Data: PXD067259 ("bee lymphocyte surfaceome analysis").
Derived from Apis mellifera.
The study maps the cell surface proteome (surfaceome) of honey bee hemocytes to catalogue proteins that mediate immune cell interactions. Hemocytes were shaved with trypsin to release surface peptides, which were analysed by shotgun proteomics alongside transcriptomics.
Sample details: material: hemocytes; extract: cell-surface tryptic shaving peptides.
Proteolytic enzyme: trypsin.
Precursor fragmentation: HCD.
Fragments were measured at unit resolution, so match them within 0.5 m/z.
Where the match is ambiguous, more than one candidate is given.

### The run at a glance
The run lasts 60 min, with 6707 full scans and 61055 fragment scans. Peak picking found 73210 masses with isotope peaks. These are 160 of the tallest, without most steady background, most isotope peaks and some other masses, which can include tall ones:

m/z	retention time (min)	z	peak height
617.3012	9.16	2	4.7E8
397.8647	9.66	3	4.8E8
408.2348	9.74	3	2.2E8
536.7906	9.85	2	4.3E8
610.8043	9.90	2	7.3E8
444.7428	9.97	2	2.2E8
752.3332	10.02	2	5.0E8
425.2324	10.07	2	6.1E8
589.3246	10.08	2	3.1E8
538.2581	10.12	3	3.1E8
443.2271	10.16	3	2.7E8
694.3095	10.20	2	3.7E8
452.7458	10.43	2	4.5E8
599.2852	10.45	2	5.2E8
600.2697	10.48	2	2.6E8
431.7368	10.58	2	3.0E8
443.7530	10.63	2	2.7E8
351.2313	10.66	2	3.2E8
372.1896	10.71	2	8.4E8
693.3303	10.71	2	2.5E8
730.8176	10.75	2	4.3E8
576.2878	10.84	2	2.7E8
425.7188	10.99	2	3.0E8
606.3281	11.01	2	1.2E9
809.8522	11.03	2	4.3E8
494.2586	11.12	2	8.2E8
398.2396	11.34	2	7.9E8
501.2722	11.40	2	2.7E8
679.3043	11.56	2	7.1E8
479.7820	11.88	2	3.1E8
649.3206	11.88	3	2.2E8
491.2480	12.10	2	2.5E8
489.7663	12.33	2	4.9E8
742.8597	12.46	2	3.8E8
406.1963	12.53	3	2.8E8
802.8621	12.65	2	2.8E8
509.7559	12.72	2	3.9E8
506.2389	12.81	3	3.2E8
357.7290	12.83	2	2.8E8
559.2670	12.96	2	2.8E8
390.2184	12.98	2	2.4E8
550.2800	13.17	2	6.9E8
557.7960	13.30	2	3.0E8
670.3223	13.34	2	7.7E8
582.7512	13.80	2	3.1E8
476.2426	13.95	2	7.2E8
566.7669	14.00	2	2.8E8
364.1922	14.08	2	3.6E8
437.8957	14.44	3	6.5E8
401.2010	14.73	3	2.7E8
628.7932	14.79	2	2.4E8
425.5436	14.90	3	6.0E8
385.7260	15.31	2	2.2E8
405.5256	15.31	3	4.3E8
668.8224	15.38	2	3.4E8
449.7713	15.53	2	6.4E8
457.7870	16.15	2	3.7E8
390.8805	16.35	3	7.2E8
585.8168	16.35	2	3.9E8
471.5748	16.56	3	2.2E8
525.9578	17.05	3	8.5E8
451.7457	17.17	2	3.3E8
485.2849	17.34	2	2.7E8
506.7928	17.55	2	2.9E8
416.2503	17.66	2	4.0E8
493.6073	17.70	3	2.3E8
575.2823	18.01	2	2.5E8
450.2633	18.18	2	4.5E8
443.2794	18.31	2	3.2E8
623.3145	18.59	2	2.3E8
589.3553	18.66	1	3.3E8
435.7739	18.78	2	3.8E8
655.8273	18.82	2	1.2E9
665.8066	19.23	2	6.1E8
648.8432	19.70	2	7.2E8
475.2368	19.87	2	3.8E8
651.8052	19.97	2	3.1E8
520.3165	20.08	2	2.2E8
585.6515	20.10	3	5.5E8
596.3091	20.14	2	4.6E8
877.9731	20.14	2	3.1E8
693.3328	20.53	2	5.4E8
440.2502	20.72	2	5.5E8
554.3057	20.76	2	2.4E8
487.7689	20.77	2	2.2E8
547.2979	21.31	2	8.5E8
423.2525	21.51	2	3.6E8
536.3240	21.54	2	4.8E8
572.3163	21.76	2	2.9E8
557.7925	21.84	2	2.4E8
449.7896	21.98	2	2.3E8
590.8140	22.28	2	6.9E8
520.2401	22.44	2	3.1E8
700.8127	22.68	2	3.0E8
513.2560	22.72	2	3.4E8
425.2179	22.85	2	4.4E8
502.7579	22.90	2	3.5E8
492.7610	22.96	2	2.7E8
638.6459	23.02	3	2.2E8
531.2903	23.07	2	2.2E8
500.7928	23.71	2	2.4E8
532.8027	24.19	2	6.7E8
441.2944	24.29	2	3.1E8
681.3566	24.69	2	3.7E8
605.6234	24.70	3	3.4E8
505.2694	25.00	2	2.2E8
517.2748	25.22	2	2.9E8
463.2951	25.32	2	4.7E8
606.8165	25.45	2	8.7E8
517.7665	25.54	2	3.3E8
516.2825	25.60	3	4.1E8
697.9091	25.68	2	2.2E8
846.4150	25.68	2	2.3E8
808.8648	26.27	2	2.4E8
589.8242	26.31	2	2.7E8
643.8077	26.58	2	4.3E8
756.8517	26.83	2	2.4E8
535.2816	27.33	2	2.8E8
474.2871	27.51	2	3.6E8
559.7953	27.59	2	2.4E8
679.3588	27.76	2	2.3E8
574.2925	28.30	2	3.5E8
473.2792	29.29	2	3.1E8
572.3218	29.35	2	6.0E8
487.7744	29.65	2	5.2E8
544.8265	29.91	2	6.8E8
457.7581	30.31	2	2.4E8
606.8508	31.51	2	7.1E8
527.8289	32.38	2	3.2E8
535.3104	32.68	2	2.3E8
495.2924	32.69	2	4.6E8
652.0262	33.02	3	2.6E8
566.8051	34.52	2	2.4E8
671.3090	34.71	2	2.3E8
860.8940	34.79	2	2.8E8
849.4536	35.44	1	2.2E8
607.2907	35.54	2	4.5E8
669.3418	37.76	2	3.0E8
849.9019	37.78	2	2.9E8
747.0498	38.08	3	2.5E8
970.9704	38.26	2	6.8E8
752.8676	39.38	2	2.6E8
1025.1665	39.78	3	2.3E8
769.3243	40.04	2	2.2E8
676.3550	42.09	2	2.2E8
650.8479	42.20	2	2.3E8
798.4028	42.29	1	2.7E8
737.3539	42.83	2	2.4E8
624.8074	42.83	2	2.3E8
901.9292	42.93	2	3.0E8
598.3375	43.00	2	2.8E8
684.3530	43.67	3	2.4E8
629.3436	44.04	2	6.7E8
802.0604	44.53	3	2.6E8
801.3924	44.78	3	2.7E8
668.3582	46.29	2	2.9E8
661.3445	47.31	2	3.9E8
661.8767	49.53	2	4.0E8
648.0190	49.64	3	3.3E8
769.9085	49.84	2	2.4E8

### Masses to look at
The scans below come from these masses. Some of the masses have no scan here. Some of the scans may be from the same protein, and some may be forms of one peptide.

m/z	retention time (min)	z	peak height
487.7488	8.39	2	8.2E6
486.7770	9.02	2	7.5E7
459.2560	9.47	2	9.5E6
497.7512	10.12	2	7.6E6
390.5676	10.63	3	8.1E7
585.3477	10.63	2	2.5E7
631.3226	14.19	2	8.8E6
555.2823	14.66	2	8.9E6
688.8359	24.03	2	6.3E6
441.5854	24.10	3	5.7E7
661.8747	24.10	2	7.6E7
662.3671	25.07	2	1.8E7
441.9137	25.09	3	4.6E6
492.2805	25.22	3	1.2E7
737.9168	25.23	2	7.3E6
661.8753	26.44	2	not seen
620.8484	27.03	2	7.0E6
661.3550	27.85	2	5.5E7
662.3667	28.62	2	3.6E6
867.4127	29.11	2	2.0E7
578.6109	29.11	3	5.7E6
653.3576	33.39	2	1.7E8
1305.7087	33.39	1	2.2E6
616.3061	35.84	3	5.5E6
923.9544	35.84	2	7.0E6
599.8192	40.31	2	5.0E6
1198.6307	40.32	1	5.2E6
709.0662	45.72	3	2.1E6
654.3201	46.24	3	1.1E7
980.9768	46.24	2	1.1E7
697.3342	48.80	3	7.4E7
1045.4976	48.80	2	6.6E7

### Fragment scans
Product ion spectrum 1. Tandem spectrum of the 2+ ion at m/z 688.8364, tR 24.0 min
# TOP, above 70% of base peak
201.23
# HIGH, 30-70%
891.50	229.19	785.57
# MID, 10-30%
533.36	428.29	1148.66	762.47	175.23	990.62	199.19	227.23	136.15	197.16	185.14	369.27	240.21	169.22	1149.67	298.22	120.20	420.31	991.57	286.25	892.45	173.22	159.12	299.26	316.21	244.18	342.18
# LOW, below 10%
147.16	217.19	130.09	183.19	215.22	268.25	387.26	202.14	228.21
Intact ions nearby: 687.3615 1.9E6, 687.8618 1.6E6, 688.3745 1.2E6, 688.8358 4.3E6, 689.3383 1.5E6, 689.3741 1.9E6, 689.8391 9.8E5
Peaks accounted for:
m/z 175.23: y1
m/z 420.31: y4
m/z 533.36: y5
m/z 762.47: y7
m/z 891.50: y8
m/z 990.62: y9
m/z 1148.66: y11
m/z 229.19: b2
m/z 286.25: b3
m/z 387.26: b4
m/z 244.18: y2-18
m/z 316.21: y3-17
m/z 268.25: b3-18
m/z 369.27: b4-18
m/z 201.23: a2
m/z 892.45: y8 isotope
m/z 991.57: y9 isotope
m/z 1149.67: y11 isotope
Proposed peptide: DIGTVENDLSASR, very strong, 99%
Source protein: Heat shock protein 83 (412150, A0A7M7R608)

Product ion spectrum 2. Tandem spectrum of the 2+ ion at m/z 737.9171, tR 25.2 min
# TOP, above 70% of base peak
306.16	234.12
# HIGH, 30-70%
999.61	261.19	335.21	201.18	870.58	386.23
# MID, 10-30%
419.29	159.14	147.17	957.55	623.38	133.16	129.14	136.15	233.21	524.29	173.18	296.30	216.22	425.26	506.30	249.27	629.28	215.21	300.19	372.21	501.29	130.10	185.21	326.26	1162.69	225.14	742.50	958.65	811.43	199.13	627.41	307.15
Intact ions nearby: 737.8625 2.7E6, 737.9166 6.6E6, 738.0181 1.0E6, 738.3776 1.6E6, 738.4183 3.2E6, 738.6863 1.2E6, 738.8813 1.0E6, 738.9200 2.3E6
Peaks accounted for:
m/z 147.17: y1
m/z 234.12: y2
m/z 335.21: y3
m/z 870.58: y8
m/z 957.55: y9
m/z 159.14: b2
m/z 306.16: b3
m/z 419.29: b4
m/z 742.50: b7
m/z 129.14: y1-18
m/z 216.22: y2-18
m/z 501.29: b5-17
m/z 958.65: y9 isotope
Proposed peptide: SAFLVSHTVVVTSK, very strong, 99%
Source protein: Heat shock protein 83 (412150, A0A7M7R608)

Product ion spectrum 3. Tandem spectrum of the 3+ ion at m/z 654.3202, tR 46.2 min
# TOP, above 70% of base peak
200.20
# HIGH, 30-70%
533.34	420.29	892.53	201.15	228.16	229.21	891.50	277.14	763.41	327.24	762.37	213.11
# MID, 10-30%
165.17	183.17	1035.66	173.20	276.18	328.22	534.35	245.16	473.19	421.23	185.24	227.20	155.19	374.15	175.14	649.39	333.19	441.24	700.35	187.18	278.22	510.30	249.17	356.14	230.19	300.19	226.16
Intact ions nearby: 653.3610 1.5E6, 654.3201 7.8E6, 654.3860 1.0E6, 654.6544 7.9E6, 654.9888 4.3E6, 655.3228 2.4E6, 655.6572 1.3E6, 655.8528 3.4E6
Against scan 1, this peptide measures about 584.28 Da heavier. Shared peaks include that scan's y1, y4, y5, y7 and y8.
Peaks accounted for:
m/z 175.14: y1
m/z 333.19: y3
m/z 420.29: y4
m/z 533.34: y5
m/z 762.37: y7
m/z 891.50: y8
m/z 228.16: b2
m/z 327.24: b3
m/z 700.35: b6
m/z 245.16: y2-17
m/z 200.20: a2
m/z 421.23: y4 isotope
m/z 534.35: y5 isotope
Proposed peptide: NLVEEDIGTVENDLSASR, very strong, 99%
Source protein: Heat shock protein 83 (412150, A0A7M7R608)

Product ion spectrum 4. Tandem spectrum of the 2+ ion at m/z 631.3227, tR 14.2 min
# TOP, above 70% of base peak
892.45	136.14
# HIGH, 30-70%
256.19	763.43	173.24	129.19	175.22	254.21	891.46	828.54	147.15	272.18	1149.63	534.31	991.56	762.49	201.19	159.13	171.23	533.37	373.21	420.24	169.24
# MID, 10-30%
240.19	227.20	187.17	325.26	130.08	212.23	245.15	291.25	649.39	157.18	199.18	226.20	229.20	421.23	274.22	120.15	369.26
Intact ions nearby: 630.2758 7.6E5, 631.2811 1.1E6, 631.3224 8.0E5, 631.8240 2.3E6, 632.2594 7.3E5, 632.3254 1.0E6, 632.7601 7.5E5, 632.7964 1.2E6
Relative to scan 1, the neutral mass is about 115.03 Da lighter. Shared peaks include that scan's y1, y4, y5, y7 and y8. Shifted by that mass: scan 1's b3 to 171.23 (b2 here), b4 to 272.18 (b3 here).
Peaks accounted for:
m/z 175.22: y1
m/z 420.24: y4
m/z 533.37: y5
m/z 762.49: y7
m/z 891.46: y8
m/z 171.23: b2
m/z 272.18: b3
m/z 157.18: y1-18
m/z 245.15: y2-17
m/z 254.21: b3-18
Proposed peptide: IGTVENDLSASR, very strong, 99%
Source protein: Heat shock protein 83 (412150, A0A7M7R608)

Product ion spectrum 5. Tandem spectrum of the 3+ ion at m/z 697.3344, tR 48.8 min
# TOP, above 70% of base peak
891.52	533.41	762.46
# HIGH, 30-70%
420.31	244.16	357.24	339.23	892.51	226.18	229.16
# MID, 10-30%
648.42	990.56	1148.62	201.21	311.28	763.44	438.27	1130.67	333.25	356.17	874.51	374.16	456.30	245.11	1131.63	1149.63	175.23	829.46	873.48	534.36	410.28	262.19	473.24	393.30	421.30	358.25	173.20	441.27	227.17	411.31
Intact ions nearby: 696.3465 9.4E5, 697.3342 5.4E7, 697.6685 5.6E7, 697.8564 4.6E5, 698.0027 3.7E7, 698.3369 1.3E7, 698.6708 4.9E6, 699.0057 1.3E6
Compared with scan 3, the neutral mass is about 129.04 Da heavier. Recurring here: that scan's y1, y3, y4, y5, y7 and y8. Moved by the same mass: scan 3's b2 to 357.24 (b3 here), b3 to 456.30 (b4 here), b6 to 829.46 (b7 here).
Peaks accounted for:
m/z 175.23: y1
m/z 262.19: y2
m/z 333.25: y3
m/z 420.31: y4
m/z 533.41: y5
m/z 648.42: y6
m/z 762.46: y7
m/z 891.52: y8
m/z 990.56: y9
m/z 1148.62: y11
m/z 244.16: b2
m/z 357.24: b3
m/z 456.30: b4
m/z 829.46: b7
m/z 873.48: y8-18
m/z 874.51: y8-17
m/z 226.18: b2-18
m/z 339.23: b3-18
m/z 438.27: b4-18
m/z 358.25: b3 isotope
m/z 421.30: y4 isotope
m/z 534.36: y5 isotope
m/z 763.44: y7 isotope
m/z 892.51: y8 isotope
m/z 1149.63: y11 isotope
Proposed peptide: ENLVEEDIGTVENDLSASR, very strong, 99%
Source protein: Heat shock protein 83 (412150, A0A7M7R608)

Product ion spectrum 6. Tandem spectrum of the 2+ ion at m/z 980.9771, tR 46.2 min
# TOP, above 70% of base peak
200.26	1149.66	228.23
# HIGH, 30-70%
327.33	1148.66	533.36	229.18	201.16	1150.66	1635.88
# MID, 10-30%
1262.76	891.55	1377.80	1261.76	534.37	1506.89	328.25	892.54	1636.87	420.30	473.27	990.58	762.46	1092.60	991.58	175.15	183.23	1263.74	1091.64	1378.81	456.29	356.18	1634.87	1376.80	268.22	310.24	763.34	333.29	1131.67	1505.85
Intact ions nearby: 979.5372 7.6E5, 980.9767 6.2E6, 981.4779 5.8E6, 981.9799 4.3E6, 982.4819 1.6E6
Same neutral mass as scan 3, at another charge and at about the same time. Shared peaks include scan 3's b2, b3, y1, y3, y4, y5, y7 and y8.
Peaks accounted for:
m/z 175.15: y1
m/z 333.29: y3
m/z 420.30: y4
m/z 533.36: y5
m/z 762.46: y7
m/z 891.55: y8
m/z 990.58: y9
m/z 1091.64: y10
m/z 1148.66: y11
m/z 1261.76: y12
m/z 1376.80: y13
m/z 1505.85: y14
m/z 1634.87: y15
m/z 228.23: b2
m/z 327.33: b3
m/z 456.29: b4
m/z 1131.67: y11-17
m/z 310.24: b3-17
m/z 200.26: a2
m/z 534.37: y5 isotope
Proposed peptide: NLVEEDIGTVENDLSASR, very strong, 99%
Source protein: Heat shock protein 83 (412150, A0A7M7R608)

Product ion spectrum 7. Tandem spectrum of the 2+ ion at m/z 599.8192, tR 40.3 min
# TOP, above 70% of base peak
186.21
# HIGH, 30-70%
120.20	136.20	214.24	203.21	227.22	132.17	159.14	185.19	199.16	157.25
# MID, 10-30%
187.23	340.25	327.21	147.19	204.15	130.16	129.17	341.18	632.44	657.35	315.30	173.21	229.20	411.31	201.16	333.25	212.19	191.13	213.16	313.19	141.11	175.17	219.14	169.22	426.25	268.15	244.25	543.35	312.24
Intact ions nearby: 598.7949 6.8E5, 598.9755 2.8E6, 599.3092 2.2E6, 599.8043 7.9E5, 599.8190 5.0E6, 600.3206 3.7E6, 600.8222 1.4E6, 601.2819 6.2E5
Peaks accounted for:
m/z 132.17: y1
m/z 203.21: y2
m/z 214.24: b2
m/z 327.21: b3
m/z 543.35: b5
m/z 657.35: b6
m/z 185.19: y2-18
m/z 186.21: a2
Proposed peptide: NVLDTNPELAI, very strong, 99%
Source protein: Heat shock protein 83 (412150, A0A7M7R608)

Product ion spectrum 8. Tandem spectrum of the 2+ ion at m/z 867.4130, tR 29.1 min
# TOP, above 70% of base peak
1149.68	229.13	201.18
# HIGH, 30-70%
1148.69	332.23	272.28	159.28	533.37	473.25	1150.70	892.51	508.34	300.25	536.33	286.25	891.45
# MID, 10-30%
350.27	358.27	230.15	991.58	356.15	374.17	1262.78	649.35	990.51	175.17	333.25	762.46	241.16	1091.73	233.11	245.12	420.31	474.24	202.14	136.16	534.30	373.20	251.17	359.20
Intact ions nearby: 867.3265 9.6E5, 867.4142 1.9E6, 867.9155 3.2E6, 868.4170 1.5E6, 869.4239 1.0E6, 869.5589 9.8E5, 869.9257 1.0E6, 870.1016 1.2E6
Against scan 3, this peptide measures about 227.13 Da lighter. Shared peaks include that scan's y1, y3, y4, y5, y7 and y8. Moved by the same mass: that scan's b6 to 473.25 (b4 here).
Peaks accounted for:
m/z 175.17: y1
m/z 333.25: y3
m/z 420.31: y4
m/z 533.37: y5
m/z 762.46: y7
m/z 891.45: y8
m/z 990.51: y9
m/z 1091.73: y10
m/z 1148.69: y11
m/z 229.13: b2
m/z 358.27: b3
m/z 473.25: b4
m/z 245.12: y2-17
m/z 201.18: a2
m/z 474.24: b4 isotope
m/z 534.30: y5 isotope
Proposed peptide: VEEDIGTVENDLSASR, very strong, 99%
Source protein: Heat shock protein 83 (412150, A0A7M7R608)

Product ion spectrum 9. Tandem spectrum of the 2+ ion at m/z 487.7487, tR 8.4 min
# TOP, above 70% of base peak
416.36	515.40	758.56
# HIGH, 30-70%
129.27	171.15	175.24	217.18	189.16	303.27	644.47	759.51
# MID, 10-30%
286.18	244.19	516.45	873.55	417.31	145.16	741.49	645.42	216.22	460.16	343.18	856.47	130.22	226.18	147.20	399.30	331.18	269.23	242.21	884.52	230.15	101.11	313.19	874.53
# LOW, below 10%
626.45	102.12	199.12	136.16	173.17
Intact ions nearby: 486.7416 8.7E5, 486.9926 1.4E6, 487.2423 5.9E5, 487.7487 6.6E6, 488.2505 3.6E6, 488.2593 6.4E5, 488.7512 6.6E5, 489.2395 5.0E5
Peaks accounted for:
m/z 175.24: y1
m/z 303.27: y2
m/z 416.36: y3
m/z 515.40: y4
m/z 644.47: y5
m/z 758.56: y6
m/z 873.55: y7
m/z 217.18: b2
m/z 331.18: b3
m/z 460.16: b4
m/z 286.18: y2-17
m/z 399.30: y3-17
m/z 626.45: y5-18
m/z 741.49: y6-17
m/z 856.47: y7-17
m/z 199.12: b2-18
m/z 313.19: b3-18
m/z 189.16: a2
m/z 417.31: y3 isotope
m/z 516.45: y4 isotope
m/z 645.42: y5 isotope
m/z 759.51: y6 isotope
m/z 874.53: y7 isotope
Proposed peptide: TDNEVIQR, very strong, 99%
Source protein: Heat shock protein 83 (412150, A0A7M7R608)

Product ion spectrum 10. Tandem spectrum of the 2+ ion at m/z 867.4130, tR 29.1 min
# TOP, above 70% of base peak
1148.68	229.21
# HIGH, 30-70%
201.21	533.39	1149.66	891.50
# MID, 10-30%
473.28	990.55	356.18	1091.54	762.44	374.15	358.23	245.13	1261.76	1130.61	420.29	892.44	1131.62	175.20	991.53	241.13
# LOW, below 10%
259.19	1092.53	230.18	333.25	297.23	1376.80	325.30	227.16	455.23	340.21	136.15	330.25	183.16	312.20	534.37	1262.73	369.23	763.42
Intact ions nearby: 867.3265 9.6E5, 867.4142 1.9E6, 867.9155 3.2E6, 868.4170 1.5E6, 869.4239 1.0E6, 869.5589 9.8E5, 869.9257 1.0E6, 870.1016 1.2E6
Same precursor as scan 8 and at about the same time. Recurring here: that scan's y3, y4, y5, y7, y8, y9, y10 and y11.
Peaks accounted for:
m/z 175.20: y1
m/z 333.25: y3
m/z 420.29: y4
m/z 533.39: y5
m/z 762.44: y7
m/z 891.50: y8
m/z 990.55: y9
m/z 1091.54: y10
m/z 1148.68: y11
m/z 1261.76: y12
m/z 1376.80: y13
m/z 229.21: b2
m/z 358.23: b3
m/z 473.28: b4
m/z 245.13: y2-17
m/z 1130.61: y11-18
m/z 340.21: b3-18
m/z 455.23: b4-18
m/z 201.21: a2
m/z 330.25: a3
m/z 534.37: y5 isotope
m/z 763.42: y7 isotope
m/z 892.44: y8 isotope
m/z 991.53: y9 isotope
m/z 1092.53: y10 isotope
m/z 1149.66: y11 isotope
m/z 1262.73: y12 isotope
Proposed peptide: VEEDIGTVENDLSASR, very strong, 99%
Source protein: Heat shock protein 83 (412150, A0A7M7R608)

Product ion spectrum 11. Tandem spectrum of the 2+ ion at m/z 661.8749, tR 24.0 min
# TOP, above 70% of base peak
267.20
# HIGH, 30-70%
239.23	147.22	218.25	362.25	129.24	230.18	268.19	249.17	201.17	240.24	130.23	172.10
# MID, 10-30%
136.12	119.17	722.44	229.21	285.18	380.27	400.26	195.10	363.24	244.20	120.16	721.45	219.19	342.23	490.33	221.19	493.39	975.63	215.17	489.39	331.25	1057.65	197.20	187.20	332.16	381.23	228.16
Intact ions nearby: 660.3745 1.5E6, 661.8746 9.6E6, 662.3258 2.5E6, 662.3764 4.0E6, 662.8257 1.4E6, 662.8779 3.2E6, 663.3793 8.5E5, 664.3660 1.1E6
Peaks accounted for:
m/z 147.22: y1
m/z 218.25: y2
m/z 331.25: y3
m/z 489.39: y5
m/z 267.20: b2
m/z 380.27: b3
m/z 493.39: b4
m/z 721.45: b6
m/z 129.24: y1-18
m/z 201.17: y2-17
m/z 249.17: b2-18
m/z 362.25: b3-18
m/z 975.63: b9-17
m/z 239.23: a2
Proposed peptide: HELINNLGTIAK, very strong, 99%
Source protein: Heat shock protein 83 (412150, A0A7M7R608)

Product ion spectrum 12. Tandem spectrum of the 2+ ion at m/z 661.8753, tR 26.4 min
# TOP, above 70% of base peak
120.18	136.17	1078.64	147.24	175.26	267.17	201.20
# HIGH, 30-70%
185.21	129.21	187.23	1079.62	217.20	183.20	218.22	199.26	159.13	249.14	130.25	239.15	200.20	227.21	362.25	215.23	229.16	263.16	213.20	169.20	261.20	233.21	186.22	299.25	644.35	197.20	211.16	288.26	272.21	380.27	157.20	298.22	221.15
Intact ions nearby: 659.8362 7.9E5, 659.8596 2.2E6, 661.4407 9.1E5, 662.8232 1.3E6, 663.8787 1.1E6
The same precursor as scan 11, but 2 min later. Shared peaks include that scan's b2, b3 and y1.
Peaks accounted for:
m/z 147.24: y1
m/z 267.17: b2
m/z 380.27: b3
m/z 129.21: y1-18
m/z 249.14: b2-18
m/z 362.25: b3-18
m/z 239.15: a2
Proposed peptide: HELINNLGTIAK, strong, 90%
Source protein: Heat shock protein 83 (412150, A0A7M7R608)

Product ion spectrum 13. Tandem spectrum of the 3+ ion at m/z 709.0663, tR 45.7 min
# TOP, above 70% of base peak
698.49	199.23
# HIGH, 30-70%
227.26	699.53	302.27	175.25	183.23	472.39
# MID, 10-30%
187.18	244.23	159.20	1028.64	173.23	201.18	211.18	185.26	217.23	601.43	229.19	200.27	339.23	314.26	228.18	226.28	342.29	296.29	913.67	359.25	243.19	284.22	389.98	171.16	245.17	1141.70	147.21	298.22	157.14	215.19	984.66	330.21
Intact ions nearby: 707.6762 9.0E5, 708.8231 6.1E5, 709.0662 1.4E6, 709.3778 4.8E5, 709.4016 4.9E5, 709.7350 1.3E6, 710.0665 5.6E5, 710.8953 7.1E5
Peaks accounted for:
m/z 175.25: y1
m/z 359.25: y3
m/z 472.39: y4
m/z 601.43: y5
m/z 698.49: y6
m/z 913.67: y8
m/z 1028.64: y9
m/z 1141.70: y10
m/z 227.26: b2
m/z 314.26: b3
m/z 984.66: b9
m/z 157.14: y1-18
m/z 342.29: y3-17
m/z 296.29: b3-18
m/z 199.23: a2
m/z 699.53: y6 isotope
Proposed peptide: LLSLTDKNVLDTNPELAIR, very strong, 99%
Source protein: Heat shock protein 83 (412150, A0A7M7R608)

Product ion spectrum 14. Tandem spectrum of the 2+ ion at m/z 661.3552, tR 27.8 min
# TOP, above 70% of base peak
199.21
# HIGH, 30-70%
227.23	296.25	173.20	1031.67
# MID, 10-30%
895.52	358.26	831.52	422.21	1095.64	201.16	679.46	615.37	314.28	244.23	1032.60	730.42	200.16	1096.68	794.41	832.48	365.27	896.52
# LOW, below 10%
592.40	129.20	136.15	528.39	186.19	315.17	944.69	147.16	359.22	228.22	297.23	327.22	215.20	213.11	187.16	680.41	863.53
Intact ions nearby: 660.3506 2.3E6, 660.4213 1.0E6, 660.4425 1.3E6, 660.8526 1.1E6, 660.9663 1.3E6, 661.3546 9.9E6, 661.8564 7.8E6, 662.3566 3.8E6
Peaks accounted for:
m/z 147.16: y1
m/z 365.27: y3
m/z 422.21: y4
m/z 592.40: y6
m/z 679.46: y7
m/z 794.41: y8
m/z 895.52: y9
m/z 1095.64: y11
m/z 227.23: b2
m/z 314.28: b3
m/z 528.39: b5
m/z 730.42: b7
m/z 129.20: y1-18
m/z 201.16: y2-17
m/z 296.25: b3-18
m/z 199.21: a2
m/z 680.41: y7 isotope
m/z 896.52: y9 isotope
m/z 1096.68: y11 isotope
Proposed peptide: ILSITDSGIGM[Oxidation]AK, very strong, 99%
Source protein: Heat shock protein 83 (412150, A0A7M7R608)

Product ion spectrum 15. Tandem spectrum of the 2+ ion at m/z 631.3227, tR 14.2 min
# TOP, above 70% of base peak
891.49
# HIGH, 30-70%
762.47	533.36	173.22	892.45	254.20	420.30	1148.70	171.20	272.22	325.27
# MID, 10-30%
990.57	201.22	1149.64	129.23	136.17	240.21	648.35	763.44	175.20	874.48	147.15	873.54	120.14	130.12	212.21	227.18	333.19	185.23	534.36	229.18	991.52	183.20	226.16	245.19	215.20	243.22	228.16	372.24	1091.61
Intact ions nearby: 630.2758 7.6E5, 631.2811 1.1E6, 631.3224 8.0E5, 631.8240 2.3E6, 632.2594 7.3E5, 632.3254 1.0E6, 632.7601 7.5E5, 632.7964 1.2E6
The same precursor as scan 4 and at about the same time. Shared peaks include scan 4's b2, b3, y1, y4, y5, y7 and y8.
Peaks accounted for:
m/z 175.20: y1
m/z 333.19: y3
m/z 420.30: y4
m/z 533.36: y5
m/z 648.35: y6
m/z 762.47: y7
m/z 891.49: y8
m/z 990.57: y9
m/z 1091.61: y10
m/z 1148.70: y11
m/z 171.20: b2
m/z 272.22: b3
m/z 245.19: y2-17
m/z 873.54: y8-18
m/z 874.48: y8-17
m/z 254.20: b3-18
m/z 534.36: y5 isotope
m/z 763.44: y7 isotope
m/z 892.45: y8 isotope
m/z 991.52: y9 isotope
m/z 1149.64: y11 isotope
Proposed peptide: IGTVENDLSASR, very strong, 99%
Source protein: Heat shock protein 83 (412150, A0A7M7R608)

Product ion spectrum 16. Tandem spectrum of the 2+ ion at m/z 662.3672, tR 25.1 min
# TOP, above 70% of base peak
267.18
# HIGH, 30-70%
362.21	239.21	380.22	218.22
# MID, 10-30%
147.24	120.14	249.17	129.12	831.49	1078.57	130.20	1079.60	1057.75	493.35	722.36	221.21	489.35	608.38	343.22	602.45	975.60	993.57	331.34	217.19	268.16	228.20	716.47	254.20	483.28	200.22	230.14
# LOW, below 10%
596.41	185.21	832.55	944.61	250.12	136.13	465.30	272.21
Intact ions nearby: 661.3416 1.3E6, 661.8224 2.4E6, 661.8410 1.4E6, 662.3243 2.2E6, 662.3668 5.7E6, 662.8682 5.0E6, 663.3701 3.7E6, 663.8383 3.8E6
Compared with scan 12, this peptide measures about 0.98 Da heavier. Shared peaks include that scan's b2, b3 and y1.
Peaks accounted for:
m/z 147.24: y1
m/z 218.22: y2
m/z 331.34: y3
m/z 489.35: y5
m/z 602.45: y6
m/z 716.47: y7
m/z 831.49: y8
m/z 944.61: y9
m/z 1057.75: y10
m/z 267.18: b2
m/z 380.22: b3
m/z 493.35: b4
m/z 608.38: b5
m/z 722.36: b6
m/z 993.57: b9
m/z 129.12: y1-18
m/z 200.22: y2-18
m/z 249.17: b2-18
m/z 362.21: b3-18
m/z 975.60: b9-18
m/z 239.21: a2
m/z 465.30: a4
m/z 832.55: y8 isotope
Proposed peptide: HELIN[Deamidated]NLGTIAK, strong, 95% or HELINN[Deamidated]LGTIAK, very weak, 5%
The doubt is over which residue is modified.
Source protein: Heat shock protein 83 (412150, A0A7M7R608)

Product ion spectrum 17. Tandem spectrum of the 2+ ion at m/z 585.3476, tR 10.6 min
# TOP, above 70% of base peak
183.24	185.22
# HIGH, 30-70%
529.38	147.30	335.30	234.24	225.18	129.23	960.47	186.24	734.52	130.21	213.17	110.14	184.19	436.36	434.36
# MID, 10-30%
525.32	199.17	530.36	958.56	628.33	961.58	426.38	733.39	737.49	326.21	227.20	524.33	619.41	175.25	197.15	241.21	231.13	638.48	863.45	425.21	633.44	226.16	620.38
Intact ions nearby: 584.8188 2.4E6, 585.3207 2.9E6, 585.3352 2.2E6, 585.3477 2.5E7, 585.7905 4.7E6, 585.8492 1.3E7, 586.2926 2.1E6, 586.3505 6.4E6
Against scan 2, this peptide measures about 305.14 Da lighter. Shared peaks include that scan's y1, y2 and y3.
Peaks accounted for:
m/z 147.30: y1
m/z 234.24: y2
m/z 335.30: y3
m/z 434.36: y4
m/z 733.39: y7
m/z 213.17: b2
m/z 129.23: y1-18
m/z 619.41: b6-18
m/z 185.22: a2
m/z 110.14: imm. H
Proposed peptide: LVSHTVVVTSK, very strong, 99%
Source protein: Heat shock protein 83 (412150, A0A7M7R608)

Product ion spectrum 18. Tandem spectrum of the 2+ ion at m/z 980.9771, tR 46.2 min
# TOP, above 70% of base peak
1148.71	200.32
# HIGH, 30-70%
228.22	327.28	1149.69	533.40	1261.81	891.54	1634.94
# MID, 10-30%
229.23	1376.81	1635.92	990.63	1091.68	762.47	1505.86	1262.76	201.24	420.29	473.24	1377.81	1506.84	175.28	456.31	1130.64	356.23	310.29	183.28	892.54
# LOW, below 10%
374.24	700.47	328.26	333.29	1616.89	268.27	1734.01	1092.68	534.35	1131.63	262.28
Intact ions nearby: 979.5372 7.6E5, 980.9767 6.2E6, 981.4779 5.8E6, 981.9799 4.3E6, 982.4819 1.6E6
Same precursor as scan 6 and at about the same time. Recurring here: that scan's y8, y9, y10, y11, y12, y13, y14 and y15.
Peaks accounted for:
m/z 175.28: y1
m/z 262.28: y2
m/z 333.29: y3
m/z 420.29: y4
m/z 533.40: y5
m/z 762.47: y7
m/z 891.54: y8
m/z 990.63: y9
m/z 1091.68: y10
m/z 1148.71: y11
m/z 1261.81: y12
m/z 1376.81: y13
m/z 1505.86: y14
m/z 1634.94: y15
m/z 1734.01: y16
m/z 228.22: b2
m/z 327.28: b3
m/z 456.31: b4
m/z 700.47: b6
m/z 1130.64: y11-18
m/z 1616.89: y15-18
m/z 310.29: b3-17
m/z 200.32: a2
m/z 534.35: y5 isotope
m/z 892.54: y8 isotope
m/z 1092.68: y10 isotope
m/z 1149.69: y11 isotope
m/z 1262.76: y12 isotope
m/z 1377.81: y13 isotope
m/z 1506.84: y14 isotope
m/z 1635.92: y15 isotope
Proposed peptide: NLVEEDIGTVENDLSASR, very strong, 99%
Source protein: Heat shock protein 83 (412150, A0A7M7R608)

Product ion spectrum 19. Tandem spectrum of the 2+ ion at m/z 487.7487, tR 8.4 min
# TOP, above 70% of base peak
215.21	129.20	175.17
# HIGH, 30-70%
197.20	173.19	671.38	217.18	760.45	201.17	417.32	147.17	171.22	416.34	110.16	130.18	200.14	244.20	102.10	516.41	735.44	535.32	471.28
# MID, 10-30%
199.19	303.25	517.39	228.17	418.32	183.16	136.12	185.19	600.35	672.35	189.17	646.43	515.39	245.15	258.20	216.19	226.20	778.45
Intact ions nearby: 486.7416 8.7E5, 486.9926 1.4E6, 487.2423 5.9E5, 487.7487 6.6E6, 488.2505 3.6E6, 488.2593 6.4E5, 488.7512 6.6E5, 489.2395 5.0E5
Same precursor as scan 9 and at about the same time. Shared peaks include that scan's b2, y1, y3 and y4.
Peaks accounted for:
m/z 175.17: y1
m/z 416.34: y3
m/z 515.39: y4
m/z 258.20: y4(2+)
m/z 217.18: b2
m/z 199.19: b2-18
m/z 189.17: a2
m/z 303.25: y2 or a3
Proposed peptide: TDNEVIQR, very strong, 98%
Source protein: Heat shock protein 83 (412150, A0A7M7R608)

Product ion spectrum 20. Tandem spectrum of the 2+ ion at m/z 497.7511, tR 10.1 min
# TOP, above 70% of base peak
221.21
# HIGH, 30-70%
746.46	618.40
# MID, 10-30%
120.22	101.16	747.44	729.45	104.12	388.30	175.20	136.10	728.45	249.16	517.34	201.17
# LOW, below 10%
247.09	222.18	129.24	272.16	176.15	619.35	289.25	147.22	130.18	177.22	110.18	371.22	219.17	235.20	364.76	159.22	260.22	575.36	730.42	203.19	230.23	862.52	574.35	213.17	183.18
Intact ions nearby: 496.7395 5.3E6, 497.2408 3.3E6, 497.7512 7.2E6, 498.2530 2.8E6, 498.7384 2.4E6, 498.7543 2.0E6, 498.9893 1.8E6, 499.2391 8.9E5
Peaks accounted for:
m/z 175.20: y1
m/z 289.25: y2
m/z 388.30: y3
m/z 517.34: y4
m/z 618.40: y5
m/z 746.46: y6
m/z 249.16: b2
m/z 272.16: y2-17
m/z 371.22: y3-17
m/z 728.45: y6-18
m/z 729.45: y6-17
m/z 364.76: y6-18(2+)
m/z 221.21: a2
m/z 120.22: imm. F
m/z 619.35: y5 isotope
m/z 730.42: y6-17 isotope
m/z 747.44: y6 isotope
Proposed peptide: TFQTEVNR, very strong, 99%
Source protein: Heat shock protein 83 (412150, A0A7M7R608)

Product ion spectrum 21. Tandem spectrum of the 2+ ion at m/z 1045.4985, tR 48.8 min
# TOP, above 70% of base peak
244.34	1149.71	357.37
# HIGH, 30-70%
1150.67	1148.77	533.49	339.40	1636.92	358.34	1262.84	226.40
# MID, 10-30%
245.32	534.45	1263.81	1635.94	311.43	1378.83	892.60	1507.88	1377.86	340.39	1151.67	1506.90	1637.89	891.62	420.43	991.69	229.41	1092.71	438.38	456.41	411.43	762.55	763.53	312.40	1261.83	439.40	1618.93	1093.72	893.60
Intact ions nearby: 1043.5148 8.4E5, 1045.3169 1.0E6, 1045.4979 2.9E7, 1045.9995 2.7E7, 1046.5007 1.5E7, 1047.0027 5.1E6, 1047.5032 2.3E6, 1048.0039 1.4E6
The same neutral mass as scan 5, in a different charge state and at about the same time. Shared peaks include scan 5's b2, b3, b4, y4, y5, y7, y8 and y11.
Peaks accounted for:
m/z 420.43: y4
m/z 533.49: y5
m/z 762.55: y7
m/z 891.62: y8
m/z 1148.77: y11
m/z 1261.83: y12
m/z 244.34: b2
m/z 357.37: b3
m/z 456.41: b4
m/z 226.40: b2-18
m/z 339.40: b3-18
m/z 438.38: b4-18
Proposed peptide: ENLVEEDIGTVENDLSASR, very strong, 99%
Source protein: Heat shock protein 83 (412150, A0A7M7R608)

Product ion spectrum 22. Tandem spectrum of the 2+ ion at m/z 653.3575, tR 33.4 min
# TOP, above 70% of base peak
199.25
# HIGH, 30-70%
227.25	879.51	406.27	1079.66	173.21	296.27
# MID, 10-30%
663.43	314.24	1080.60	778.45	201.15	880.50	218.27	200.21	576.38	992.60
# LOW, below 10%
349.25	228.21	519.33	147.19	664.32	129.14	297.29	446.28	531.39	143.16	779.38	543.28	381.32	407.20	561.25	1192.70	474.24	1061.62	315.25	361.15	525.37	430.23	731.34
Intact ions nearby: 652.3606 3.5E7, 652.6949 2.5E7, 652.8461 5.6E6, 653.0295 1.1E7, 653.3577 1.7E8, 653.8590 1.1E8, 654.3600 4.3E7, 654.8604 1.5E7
Compared with scan 14, this peptide measures about 16.00 Da lighter. Recurring here: that scan's b2, b3 and y1. Moved by the same mass: scan 14's y3 to 349.25, y4 to 406.27, y6 to 576.38, y7 to 663.43, y8 to 778.45.
Peaks accounted for:
m/z 147.19: y1
m/z 218.27: y2
m/z 349.25: y3
m/z 406.27: y4
m/z 519.33: y5
m/z 576.38: y6
m/z 663.43: y7
m/z 778.45: y8
m/z 879.51: y9
m/z 992.60: y10
m/z 1079.66: y11
m/z 1192.70: y12
m/z 227.25: b2
m/z 314.24: b3
m/z 129.14: y1-18
m/z 201.15: y2-17
m/z 1061.62: y11-18
m/z 531.39: y11-18(2+)
m/z 296.27: b3-18
m/z 199.25: a2
m/z 407.20: y4 isotope
m/z 664.32: y7 isotope
m/z 779.38: y8 isotope
m/z 880.50: y9 isotope
m/z 1080.60: y11 isotope
Proposed peptide: ILSITDSGIGMAK, very strong, 99%
Source protein: Heat shock protein 83 (412150, A0A7M7R608)

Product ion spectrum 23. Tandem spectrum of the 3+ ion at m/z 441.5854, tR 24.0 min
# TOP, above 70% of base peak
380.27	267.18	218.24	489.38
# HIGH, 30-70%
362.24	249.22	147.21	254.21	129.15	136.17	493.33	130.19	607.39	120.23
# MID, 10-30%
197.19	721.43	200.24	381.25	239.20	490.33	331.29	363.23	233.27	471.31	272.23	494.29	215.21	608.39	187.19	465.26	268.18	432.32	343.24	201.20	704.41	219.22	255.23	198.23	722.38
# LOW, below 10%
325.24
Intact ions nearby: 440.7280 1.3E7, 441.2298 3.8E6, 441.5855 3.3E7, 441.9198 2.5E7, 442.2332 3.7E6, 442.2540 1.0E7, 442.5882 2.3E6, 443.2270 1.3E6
The same neutral mass as scan 11, at another charge and at about the same time. Recurring here: scan 11's b2, b3, b4, b6, y1, y2, y3 and y5.
Peaks accounted for:
m/z 147.21: y1
m/z 218.24: y2
m/z 331.29: y3
m/z 432.32: y4
m/z 489.38: y5
m/z 267.18: b2
m/z 380.27: b3
m/z 493.33: b4
m/z 607.39: b5
m/z 721.43: b6
m/z 129.15: y1-18
m/z 200.24: y2-18
m/z 471.31: y5-18
m/z 362.24: b3-18
m/z 704.41: b6-17
m/z 239.20: a2
m/z 363.23: b3-18 isotope
m/z 381.25: b3 isotope
m/z 490.33: y5 isotope
m/z 494.29: b4 isotope
m/z 608.39: b5 isotope
m/z 722.38: b6 isotope
Proposed peptide: HELINNLGTIAK, very strong, 99%
Source protein: Heat shock protein 83 (412150, A0A7M7R608)

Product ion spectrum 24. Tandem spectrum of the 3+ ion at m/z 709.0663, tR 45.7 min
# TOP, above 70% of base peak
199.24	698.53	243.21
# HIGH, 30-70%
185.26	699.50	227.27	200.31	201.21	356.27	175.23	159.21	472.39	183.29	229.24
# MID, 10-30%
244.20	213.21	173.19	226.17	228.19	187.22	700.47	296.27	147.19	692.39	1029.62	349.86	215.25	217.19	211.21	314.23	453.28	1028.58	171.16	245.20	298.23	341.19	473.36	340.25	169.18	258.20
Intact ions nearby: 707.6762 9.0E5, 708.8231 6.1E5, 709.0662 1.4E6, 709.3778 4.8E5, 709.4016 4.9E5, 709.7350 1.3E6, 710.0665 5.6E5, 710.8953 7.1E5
Same precursor as scan 13 and at about the same time. Shared peaks include scan 13's b2, b3, y1, y4, y6 and y9.
Peaks accounted for:
m/z 175.23: y1
m/z 472.39: y4
m/z 698.53: y6
m/z 349.86: y6(2+)
m/z 1028.58: y9
m/z 227.27: b2
m/z 314.23: b3
m/z 296.27: b3-18
m/z 199.24: a2
Proposed peptide: LLSLTDKNVLDTNPELAIR, strong, 90%
Source protein: Heat shock protein 83 (412150, A0A7M7R608)

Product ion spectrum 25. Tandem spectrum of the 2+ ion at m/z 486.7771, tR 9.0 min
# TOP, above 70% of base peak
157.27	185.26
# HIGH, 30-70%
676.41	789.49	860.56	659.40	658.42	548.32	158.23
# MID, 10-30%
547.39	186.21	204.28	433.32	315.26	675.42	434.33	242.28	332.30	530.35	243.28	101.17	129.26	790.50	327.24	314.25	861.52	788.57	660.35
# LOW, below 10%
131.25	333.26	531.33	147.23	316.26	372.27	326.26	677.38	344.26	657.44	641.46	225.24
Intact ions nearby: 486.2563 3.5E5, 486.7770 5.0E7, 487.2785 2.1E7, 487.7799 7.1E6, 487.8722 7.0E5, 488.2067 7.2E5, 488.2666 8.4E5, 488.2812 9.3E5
Peaks accounted for: no assignments
Proposed peptide: no reliable match

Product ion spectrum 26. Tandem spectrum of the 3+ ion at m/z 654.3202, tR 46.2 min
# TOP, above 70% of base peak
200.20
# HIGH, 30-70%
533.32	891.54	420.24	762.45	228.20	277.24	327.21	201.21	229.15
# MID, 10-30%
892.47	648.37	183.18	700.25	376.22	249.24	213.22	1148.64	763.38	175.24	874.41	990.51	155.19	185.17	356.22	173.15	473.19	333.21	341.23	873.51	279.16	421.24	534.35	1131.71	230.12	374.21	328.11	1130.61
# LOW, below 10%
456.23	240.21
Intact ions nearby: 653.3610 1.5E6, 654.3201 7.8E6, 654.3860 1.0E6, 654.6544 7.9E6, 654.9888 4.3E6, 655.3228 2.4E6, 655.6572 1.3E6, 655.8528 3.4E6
Same precursor as scan 3 and at about the same time. Shared peaks include that scan's b3, b6, y1, y3, y4, y5, y7 and y8.
Peaks accounted for:
m/z 175.24: y1
m/z 333.21: y3
m/z 420.24: y4
m/z 533.32: y5
m/z 648.37: y6
m/z 762.45: y7
m/z 891.54: y8
m/z 990.51: y9
m/z 1148.64: y11
m/z 228.20: b2
m/z 327.21: b3
m/z 456.23: b4
m/z 700.25: b6
m/z 873.51: y8-18
m/z 874.41: y8-17
m/z 1130.61: y11-18
m/z 200.20: a2
m/z 421.24: y4 isotope
m/z 534.35: y5 isotope
m/z 763.38: y7 isotope
m/z 892.47: y8 isotope
Proposed peptide: NLVEEDIGTVENDLSASR, very strong, 99%
Source protein: Heat shock protein 83 (412150, A0A7M7R608)

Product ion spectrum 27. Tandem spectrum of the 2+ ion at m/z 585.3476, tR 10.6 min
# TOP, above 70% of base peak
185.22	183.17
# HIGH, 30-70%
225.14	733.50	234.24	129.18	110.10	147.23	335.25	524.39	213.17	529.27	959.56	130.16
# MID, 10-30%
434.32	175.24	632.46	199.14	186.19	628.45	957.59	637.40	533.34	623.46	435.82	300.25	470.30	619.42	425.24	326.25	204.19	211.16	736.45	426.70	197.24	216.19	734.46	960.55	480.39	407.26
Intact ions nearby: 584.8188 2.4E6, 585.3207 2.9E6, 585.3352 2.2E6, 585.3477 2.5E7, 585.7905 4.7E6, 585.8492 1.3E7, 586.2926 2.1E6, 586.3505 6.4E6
The same precursor as scan 17 and at about the same time. The peaks in common include that scan's b2, y1, y2, y3, y4 and y7.
Peaks accounted for:
m/z 147.23: y1
m/z 234.24: y2
m/z 335.25: y3
m/z 434.32: y4
m/z 533.34: y5
m/z 632.46: y6
m/z 733.50: y7
m/z 435.82: y8(2+)
m/z 957.59: y9
m/z 529.27: y10(2+)
m/z 213.17: b2
m/z 300.25: b3
m/z 637.40: b6
m/z 736.45: b7
m/z 129.18: y1-18
m/z 216.19: y2-18
m/z 470.30: y9-18(2+)
m/z 619.42: b6-18
m/z 185.22: a2
m/z 110.10: imm. H
m/z 734.46: y7 isotope
Proposed peptide: LVSHTVVVTSK, very strong, 99%
Source protein: Heat shock protein 83 (412150, A0A7M7R608)

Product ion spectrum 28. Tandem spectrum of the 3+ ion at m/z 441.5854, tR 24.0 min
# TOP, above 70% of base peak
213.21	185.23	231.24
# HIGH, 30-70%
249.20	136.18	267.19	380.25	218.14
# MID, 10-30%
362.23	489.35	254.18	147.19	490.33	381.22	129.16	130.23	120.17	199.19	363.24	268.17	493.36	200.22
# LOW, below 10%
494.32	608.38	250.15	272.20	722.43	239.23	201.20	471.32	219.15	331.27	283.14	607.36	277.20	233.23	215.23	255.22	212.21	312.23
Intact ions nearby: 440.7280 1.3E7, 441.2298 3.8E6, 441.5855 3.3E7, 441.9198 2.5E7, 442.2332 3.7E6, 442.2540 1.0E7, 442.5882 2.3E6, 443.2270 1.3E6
Same precursor as scan 23 and at about the same time. Shared peaks include scan 23's b2, b3, b4, b5, y1, y2, y3 and y5.
Peaks accounted for:
m/z 147.19: y1
m/z 218.14: y2
m/z 331.27: y3
m/z 489.35: y5
m/z 267.19: b2
m/z 380.25: b3
m/z 493.36: b4
m/z 607.36: b5
m/z 129.16: y1-18
m/z 471.32: y5-18
m/z 249.20: b2-18
m/z 362.23: b3-18
m/z 239.23: a2
Proposed peptide: HELINNLGTIAK, very strong, 99%
Source protein: Heat shock protein 83 (412150, A0A7M7R608)

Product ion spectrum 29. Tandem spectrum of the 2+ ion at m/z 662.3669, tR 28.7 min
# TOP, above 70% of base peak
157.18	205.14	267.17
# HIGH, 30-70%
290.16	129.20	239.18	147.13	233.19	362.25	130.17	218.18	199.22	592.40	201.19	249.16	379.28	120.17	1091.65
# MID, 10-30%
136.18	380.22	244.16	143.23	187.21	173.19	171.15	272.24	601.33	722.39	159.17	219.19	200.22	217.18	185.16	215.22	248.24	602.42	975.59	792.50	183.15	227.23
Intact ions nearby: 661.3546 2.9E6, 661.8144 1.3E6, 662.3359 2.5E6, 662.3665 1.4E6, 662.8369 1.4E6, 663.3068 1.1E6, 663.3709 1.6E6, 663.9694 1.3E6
The same precursor as scan 16, but 4 min later. A modification may sit on another residue here, which would move the fragments between the two sites. Shared peaks include that scan's b2, b6, y1 and y2.
Peaks accounted for:
m/z 147.13: y1
m/z 218.18: y2
m/z 267.17: b2
m/z 722.39: b6
m/z 129.20: y1-18
m/z 249.16: b2-18
m/z 362.25: b3-18
m/z 975.59: b9-18
m/z 239.18: a2
Proposed peptide: HELINN[Deamidated]LGTIAK, moderate, 65% or HELIN[Deamidated]NLGTIAK, very weak, 25%
The doubt is over which residue is modified.
Source protein: Heat shock protein 83 (412150, A0A7M7R608)

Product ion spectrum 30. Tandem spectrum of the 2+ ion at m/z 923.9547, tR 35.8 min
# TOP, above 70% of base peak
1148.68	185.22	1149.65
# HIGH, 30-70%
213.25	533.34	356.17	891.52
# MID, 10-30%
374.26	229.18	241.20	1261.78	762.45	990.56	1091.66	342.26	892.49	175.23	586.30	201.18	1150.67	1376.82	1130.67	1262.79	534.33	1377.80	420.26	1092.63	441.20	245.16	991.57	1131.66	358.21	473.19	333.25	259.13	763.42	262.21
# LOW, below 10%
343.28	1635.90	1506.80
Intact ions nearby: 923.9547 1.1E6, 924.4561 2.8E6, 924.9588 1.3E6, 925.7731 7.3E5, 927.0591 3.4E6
Relative to scan 8, the neutral mass is about 113.08 Da heavier. Recurring here: that scan's y3, y4, y5, y7, y8, y9, y10 and y11. Shifted by that mass: scan 8's b2 to 342.26 (b3 here), b4 to 586.30 (b5 here).
Peaks accounted for:
m/z 175.23: y1
m/z 262.21: y2
m/z 333.25: y3
m/z 420.26: y4
m/z 533.34: y5
m/z 762.45: y7
m/z 891.52: y8
m/z 990.56: y9
m/z 1091.66: y10
m/z 1148.68: y11
m/z 1261.78: y12
m/z 1376.82: y13
m/z 213.25: b2
m/z 342.26: b3
m/z 586.30: b5
m/z 245.16: y2-17
m/z 1130.67: y11-18
m/z 185.22: a2
m/z 534.33: y5 isotope
m/z 763.42: y7 isotope
m/z 892.49: y8 isotope
m/z 991.57: y9 isotope
m/z 1092.63: y10 isotope
m/z 1149.65: y11 isotope
m/z 1262.79: y12 isotope
m/z 1377.80: y13 isotope
Proposed peptide: LVEEDIGTVENDLSASR, very strong, 99%
Source protein: Heat shock protein 83 (412150, A0A7M7R608)

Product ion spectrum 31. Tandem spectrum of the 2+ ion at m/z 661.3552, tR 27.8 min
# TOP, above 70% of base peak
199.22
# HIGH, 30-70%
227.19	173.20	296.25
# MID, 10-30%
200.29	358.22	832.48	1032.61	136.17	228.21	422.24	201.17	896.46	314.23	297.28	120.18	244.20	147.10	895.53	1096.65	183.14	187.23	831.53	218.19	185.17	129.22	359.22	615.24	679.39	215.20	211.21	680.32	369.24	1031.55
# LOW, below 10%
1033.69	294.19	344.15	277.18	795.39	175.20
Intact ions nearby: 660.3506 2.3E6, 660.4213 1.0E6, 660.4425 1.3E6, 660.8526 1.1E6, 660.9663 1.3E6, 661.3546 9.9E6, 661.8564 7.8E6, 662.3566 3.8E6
The same precursor as scan 14 and at about the same time. The peaks in common include that scan's b2, b3, y1, y4, y7 and y9.
Peaks accounted for:
m/z 147.10: y1
m/z 218.19: y2
m/z 422.24: y4
m/z 679.39: y7
m/z 895.53: y9
m/z 227.19: b2
m/z 314.23: b3
m/z 129.22: y1-18
m/z 296.25: b3-18
m/z 199.22: a2
Proposed peptide: ILSITDSGIGM[Oxidation]AK, very strong, 99%
Source protein: Heat shock protein 83 (412150, A0A7M7R608)

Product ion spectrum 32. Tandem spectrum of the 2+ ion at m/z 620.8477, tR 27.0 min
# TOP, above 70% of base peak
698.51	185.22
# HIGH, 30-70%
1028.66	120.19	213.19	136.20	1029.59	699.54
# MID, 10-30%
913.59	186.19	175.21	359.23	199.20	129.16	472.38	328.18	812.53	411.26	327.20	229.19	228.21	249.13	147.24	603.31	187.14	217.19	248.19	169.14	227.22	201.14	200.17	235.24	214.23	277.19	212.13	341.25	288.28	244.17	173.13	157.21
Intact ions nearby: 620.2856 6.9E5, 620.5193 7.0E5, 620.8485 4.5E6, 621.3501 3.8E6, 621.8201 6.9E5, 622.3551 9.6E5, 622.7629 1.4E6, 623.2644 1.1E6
Compared with scan 13, the neutral mass is about 884.50 Da lighter. Shared peaks include scan 13's y1, y3, y4, y6, y8 and y9.
Peaks accounted for:
m/z 175.21: y1
m/z 288.28: y2
m/z 359.23: y3
m/z 472.38: y4
m/z 698.51: y6
m/z 812.53: y7
m/z 913.59: y8
m/z 1028.66: y9
m/z 213.19: b2
m/z 328.18: b3
m/z 157.21: y1-18
m/z 341.25: y3-18
m/z 411.26: b4-18
m/z 185.22: a2
m/z 699.54: y6 isotope
m/z 1029.59: y9 isotope
Proposed peptide: VLDTNPELAIR, very strong, 99%
Source protein: Heat shock protein 83 (412150, A0A7M7R608)

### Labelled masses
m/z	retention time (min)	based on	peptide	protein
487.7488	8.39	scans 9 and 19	TDNEVIQR	Heat shock protein 83 (A0A7M7R608)
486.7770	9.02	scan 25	unassigned	-
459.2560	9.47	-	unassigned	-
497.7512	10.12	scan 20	TFQTEVNR	Heat shock protein 83 (A0A7M7R608)
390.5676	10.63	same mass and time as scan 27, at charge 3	LVSHTVVVTSK	Heat shock protein 83 (A0A7M7R608)
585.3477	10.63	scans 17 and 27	LVSHTVVVTSK	Heat shock protein 83 (A0A7M7R608)
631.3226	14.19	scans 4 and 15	IGTVENDLSASR	Heat shock protein 83 (A0A7M7R608)
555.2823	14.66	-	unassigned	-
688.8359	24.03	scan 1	DIGTVENDLSASR	Heat shock protein 83 (A0A7M7R608)
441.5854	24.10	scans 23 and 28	HELINNLGTIAK	Heat shock protein 83 (A0A7M7R608)
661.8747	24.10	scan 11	HELINNLGTIAK	Heat shock protein 83 (A0A7M7R608)
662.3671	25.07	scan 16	HELIN[Deamidated]NLGTIAK (site uncertain)	Heat shock protein 83 (A0A7M7R608)
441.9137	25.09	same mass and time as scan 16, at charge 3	HELIN[Deamidated]NLGTIAK (site uncertain)	Heat shock protein 83 (A0A7M7R608)
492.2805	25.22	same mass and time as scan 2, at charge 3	SAFLVSHTVVVTSK	Heat shock protein 83 (A0A7M7R608)
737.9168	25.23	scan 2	SAFLVSHTVVVTSK	Heat shock protein 83 (A0A7M7R608)
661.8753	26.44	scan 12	HELINNLGTIAK	Heat shock protein 83 (A0A7M7R608)
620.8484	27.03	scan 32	VLDTNPELAIR	Heat shock protein 83 (A0A7M7R608)
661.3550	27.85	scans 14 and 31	ILSITDSGIGM[Oxidation]AK	Heat shock protein 83 (A0A7M7R608)
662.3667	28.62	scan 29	HELINN[Deamidated]LGTIAK (site uncertain)	Heat shock protein 83 (A0A7M7R608)
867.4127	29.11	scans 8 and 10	VEEDIGTVENDLSASR	Heat shock protein 83 (A0A7M7R608)
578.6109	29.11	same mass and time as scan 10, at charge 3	VEEDIGTVENDLSASR	Heat shock protein 83 (A0A7M7R608)
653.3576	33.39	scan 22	ILSITDSGIGMAK	Heat shock protein 83 (A0A7M7R608)
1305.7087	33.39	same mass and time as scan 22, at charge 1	ILSITDSGIGMAK	Heat shock protein 83 (A0A7M7R608)
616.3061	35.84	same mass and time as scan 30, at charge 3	LVEEDIGTVENDLSASR	Heat shock protein 83 (A0A7M7R608)
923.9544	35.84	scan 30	LVEEDIGTVENDLSASR	Heat shock protein 83 (A0A7M7R608)
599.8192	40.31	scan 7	NVLDTNPELAI	Heat shock protein 83 (A0A7M7R608)
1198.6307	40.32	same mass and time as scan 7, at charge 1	NVLDTNPELAI	Heat shock protein 83 (A0A7M7R608)
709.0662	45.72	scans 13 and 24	LLSLTDKNVLDTNPELAIR	Heat shock protein 83 (A0A7M7R608)
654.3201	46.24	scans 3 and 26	NLVEEDIGTVENDLSASR	Heat shock protein 83 (A0A7M7R608)
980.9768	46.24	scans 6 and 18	NLVEEDIGTVENDLSASR	Heat shock protein 83 (A0A7M7R608)
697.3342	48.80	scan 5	ENLVEEDIGTVENDLSASR	Heat shock protein 83 (A0A7M7R608)
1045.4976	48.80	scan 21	ENLVEEDIGTVENDLSASR	Heat shock protein 83 (A0A7M7R608)

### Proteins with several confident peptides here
- Scans 1, 2, 3, 4, 5, 6, 7, 8, 9, 10, 11, 12, 13, 14, 15, 16, 17, 18, 19, 20, 21, 22, 23, 24, 26, 27, 28, 29, 30, 31 and 32: 15 peptides of Heat shock protein 83 (412150, A0A7M7R608). These scans cover residues 21-39, 44-51, 77-84, 117-135, 144-168 and 200-213 of its 798 residues.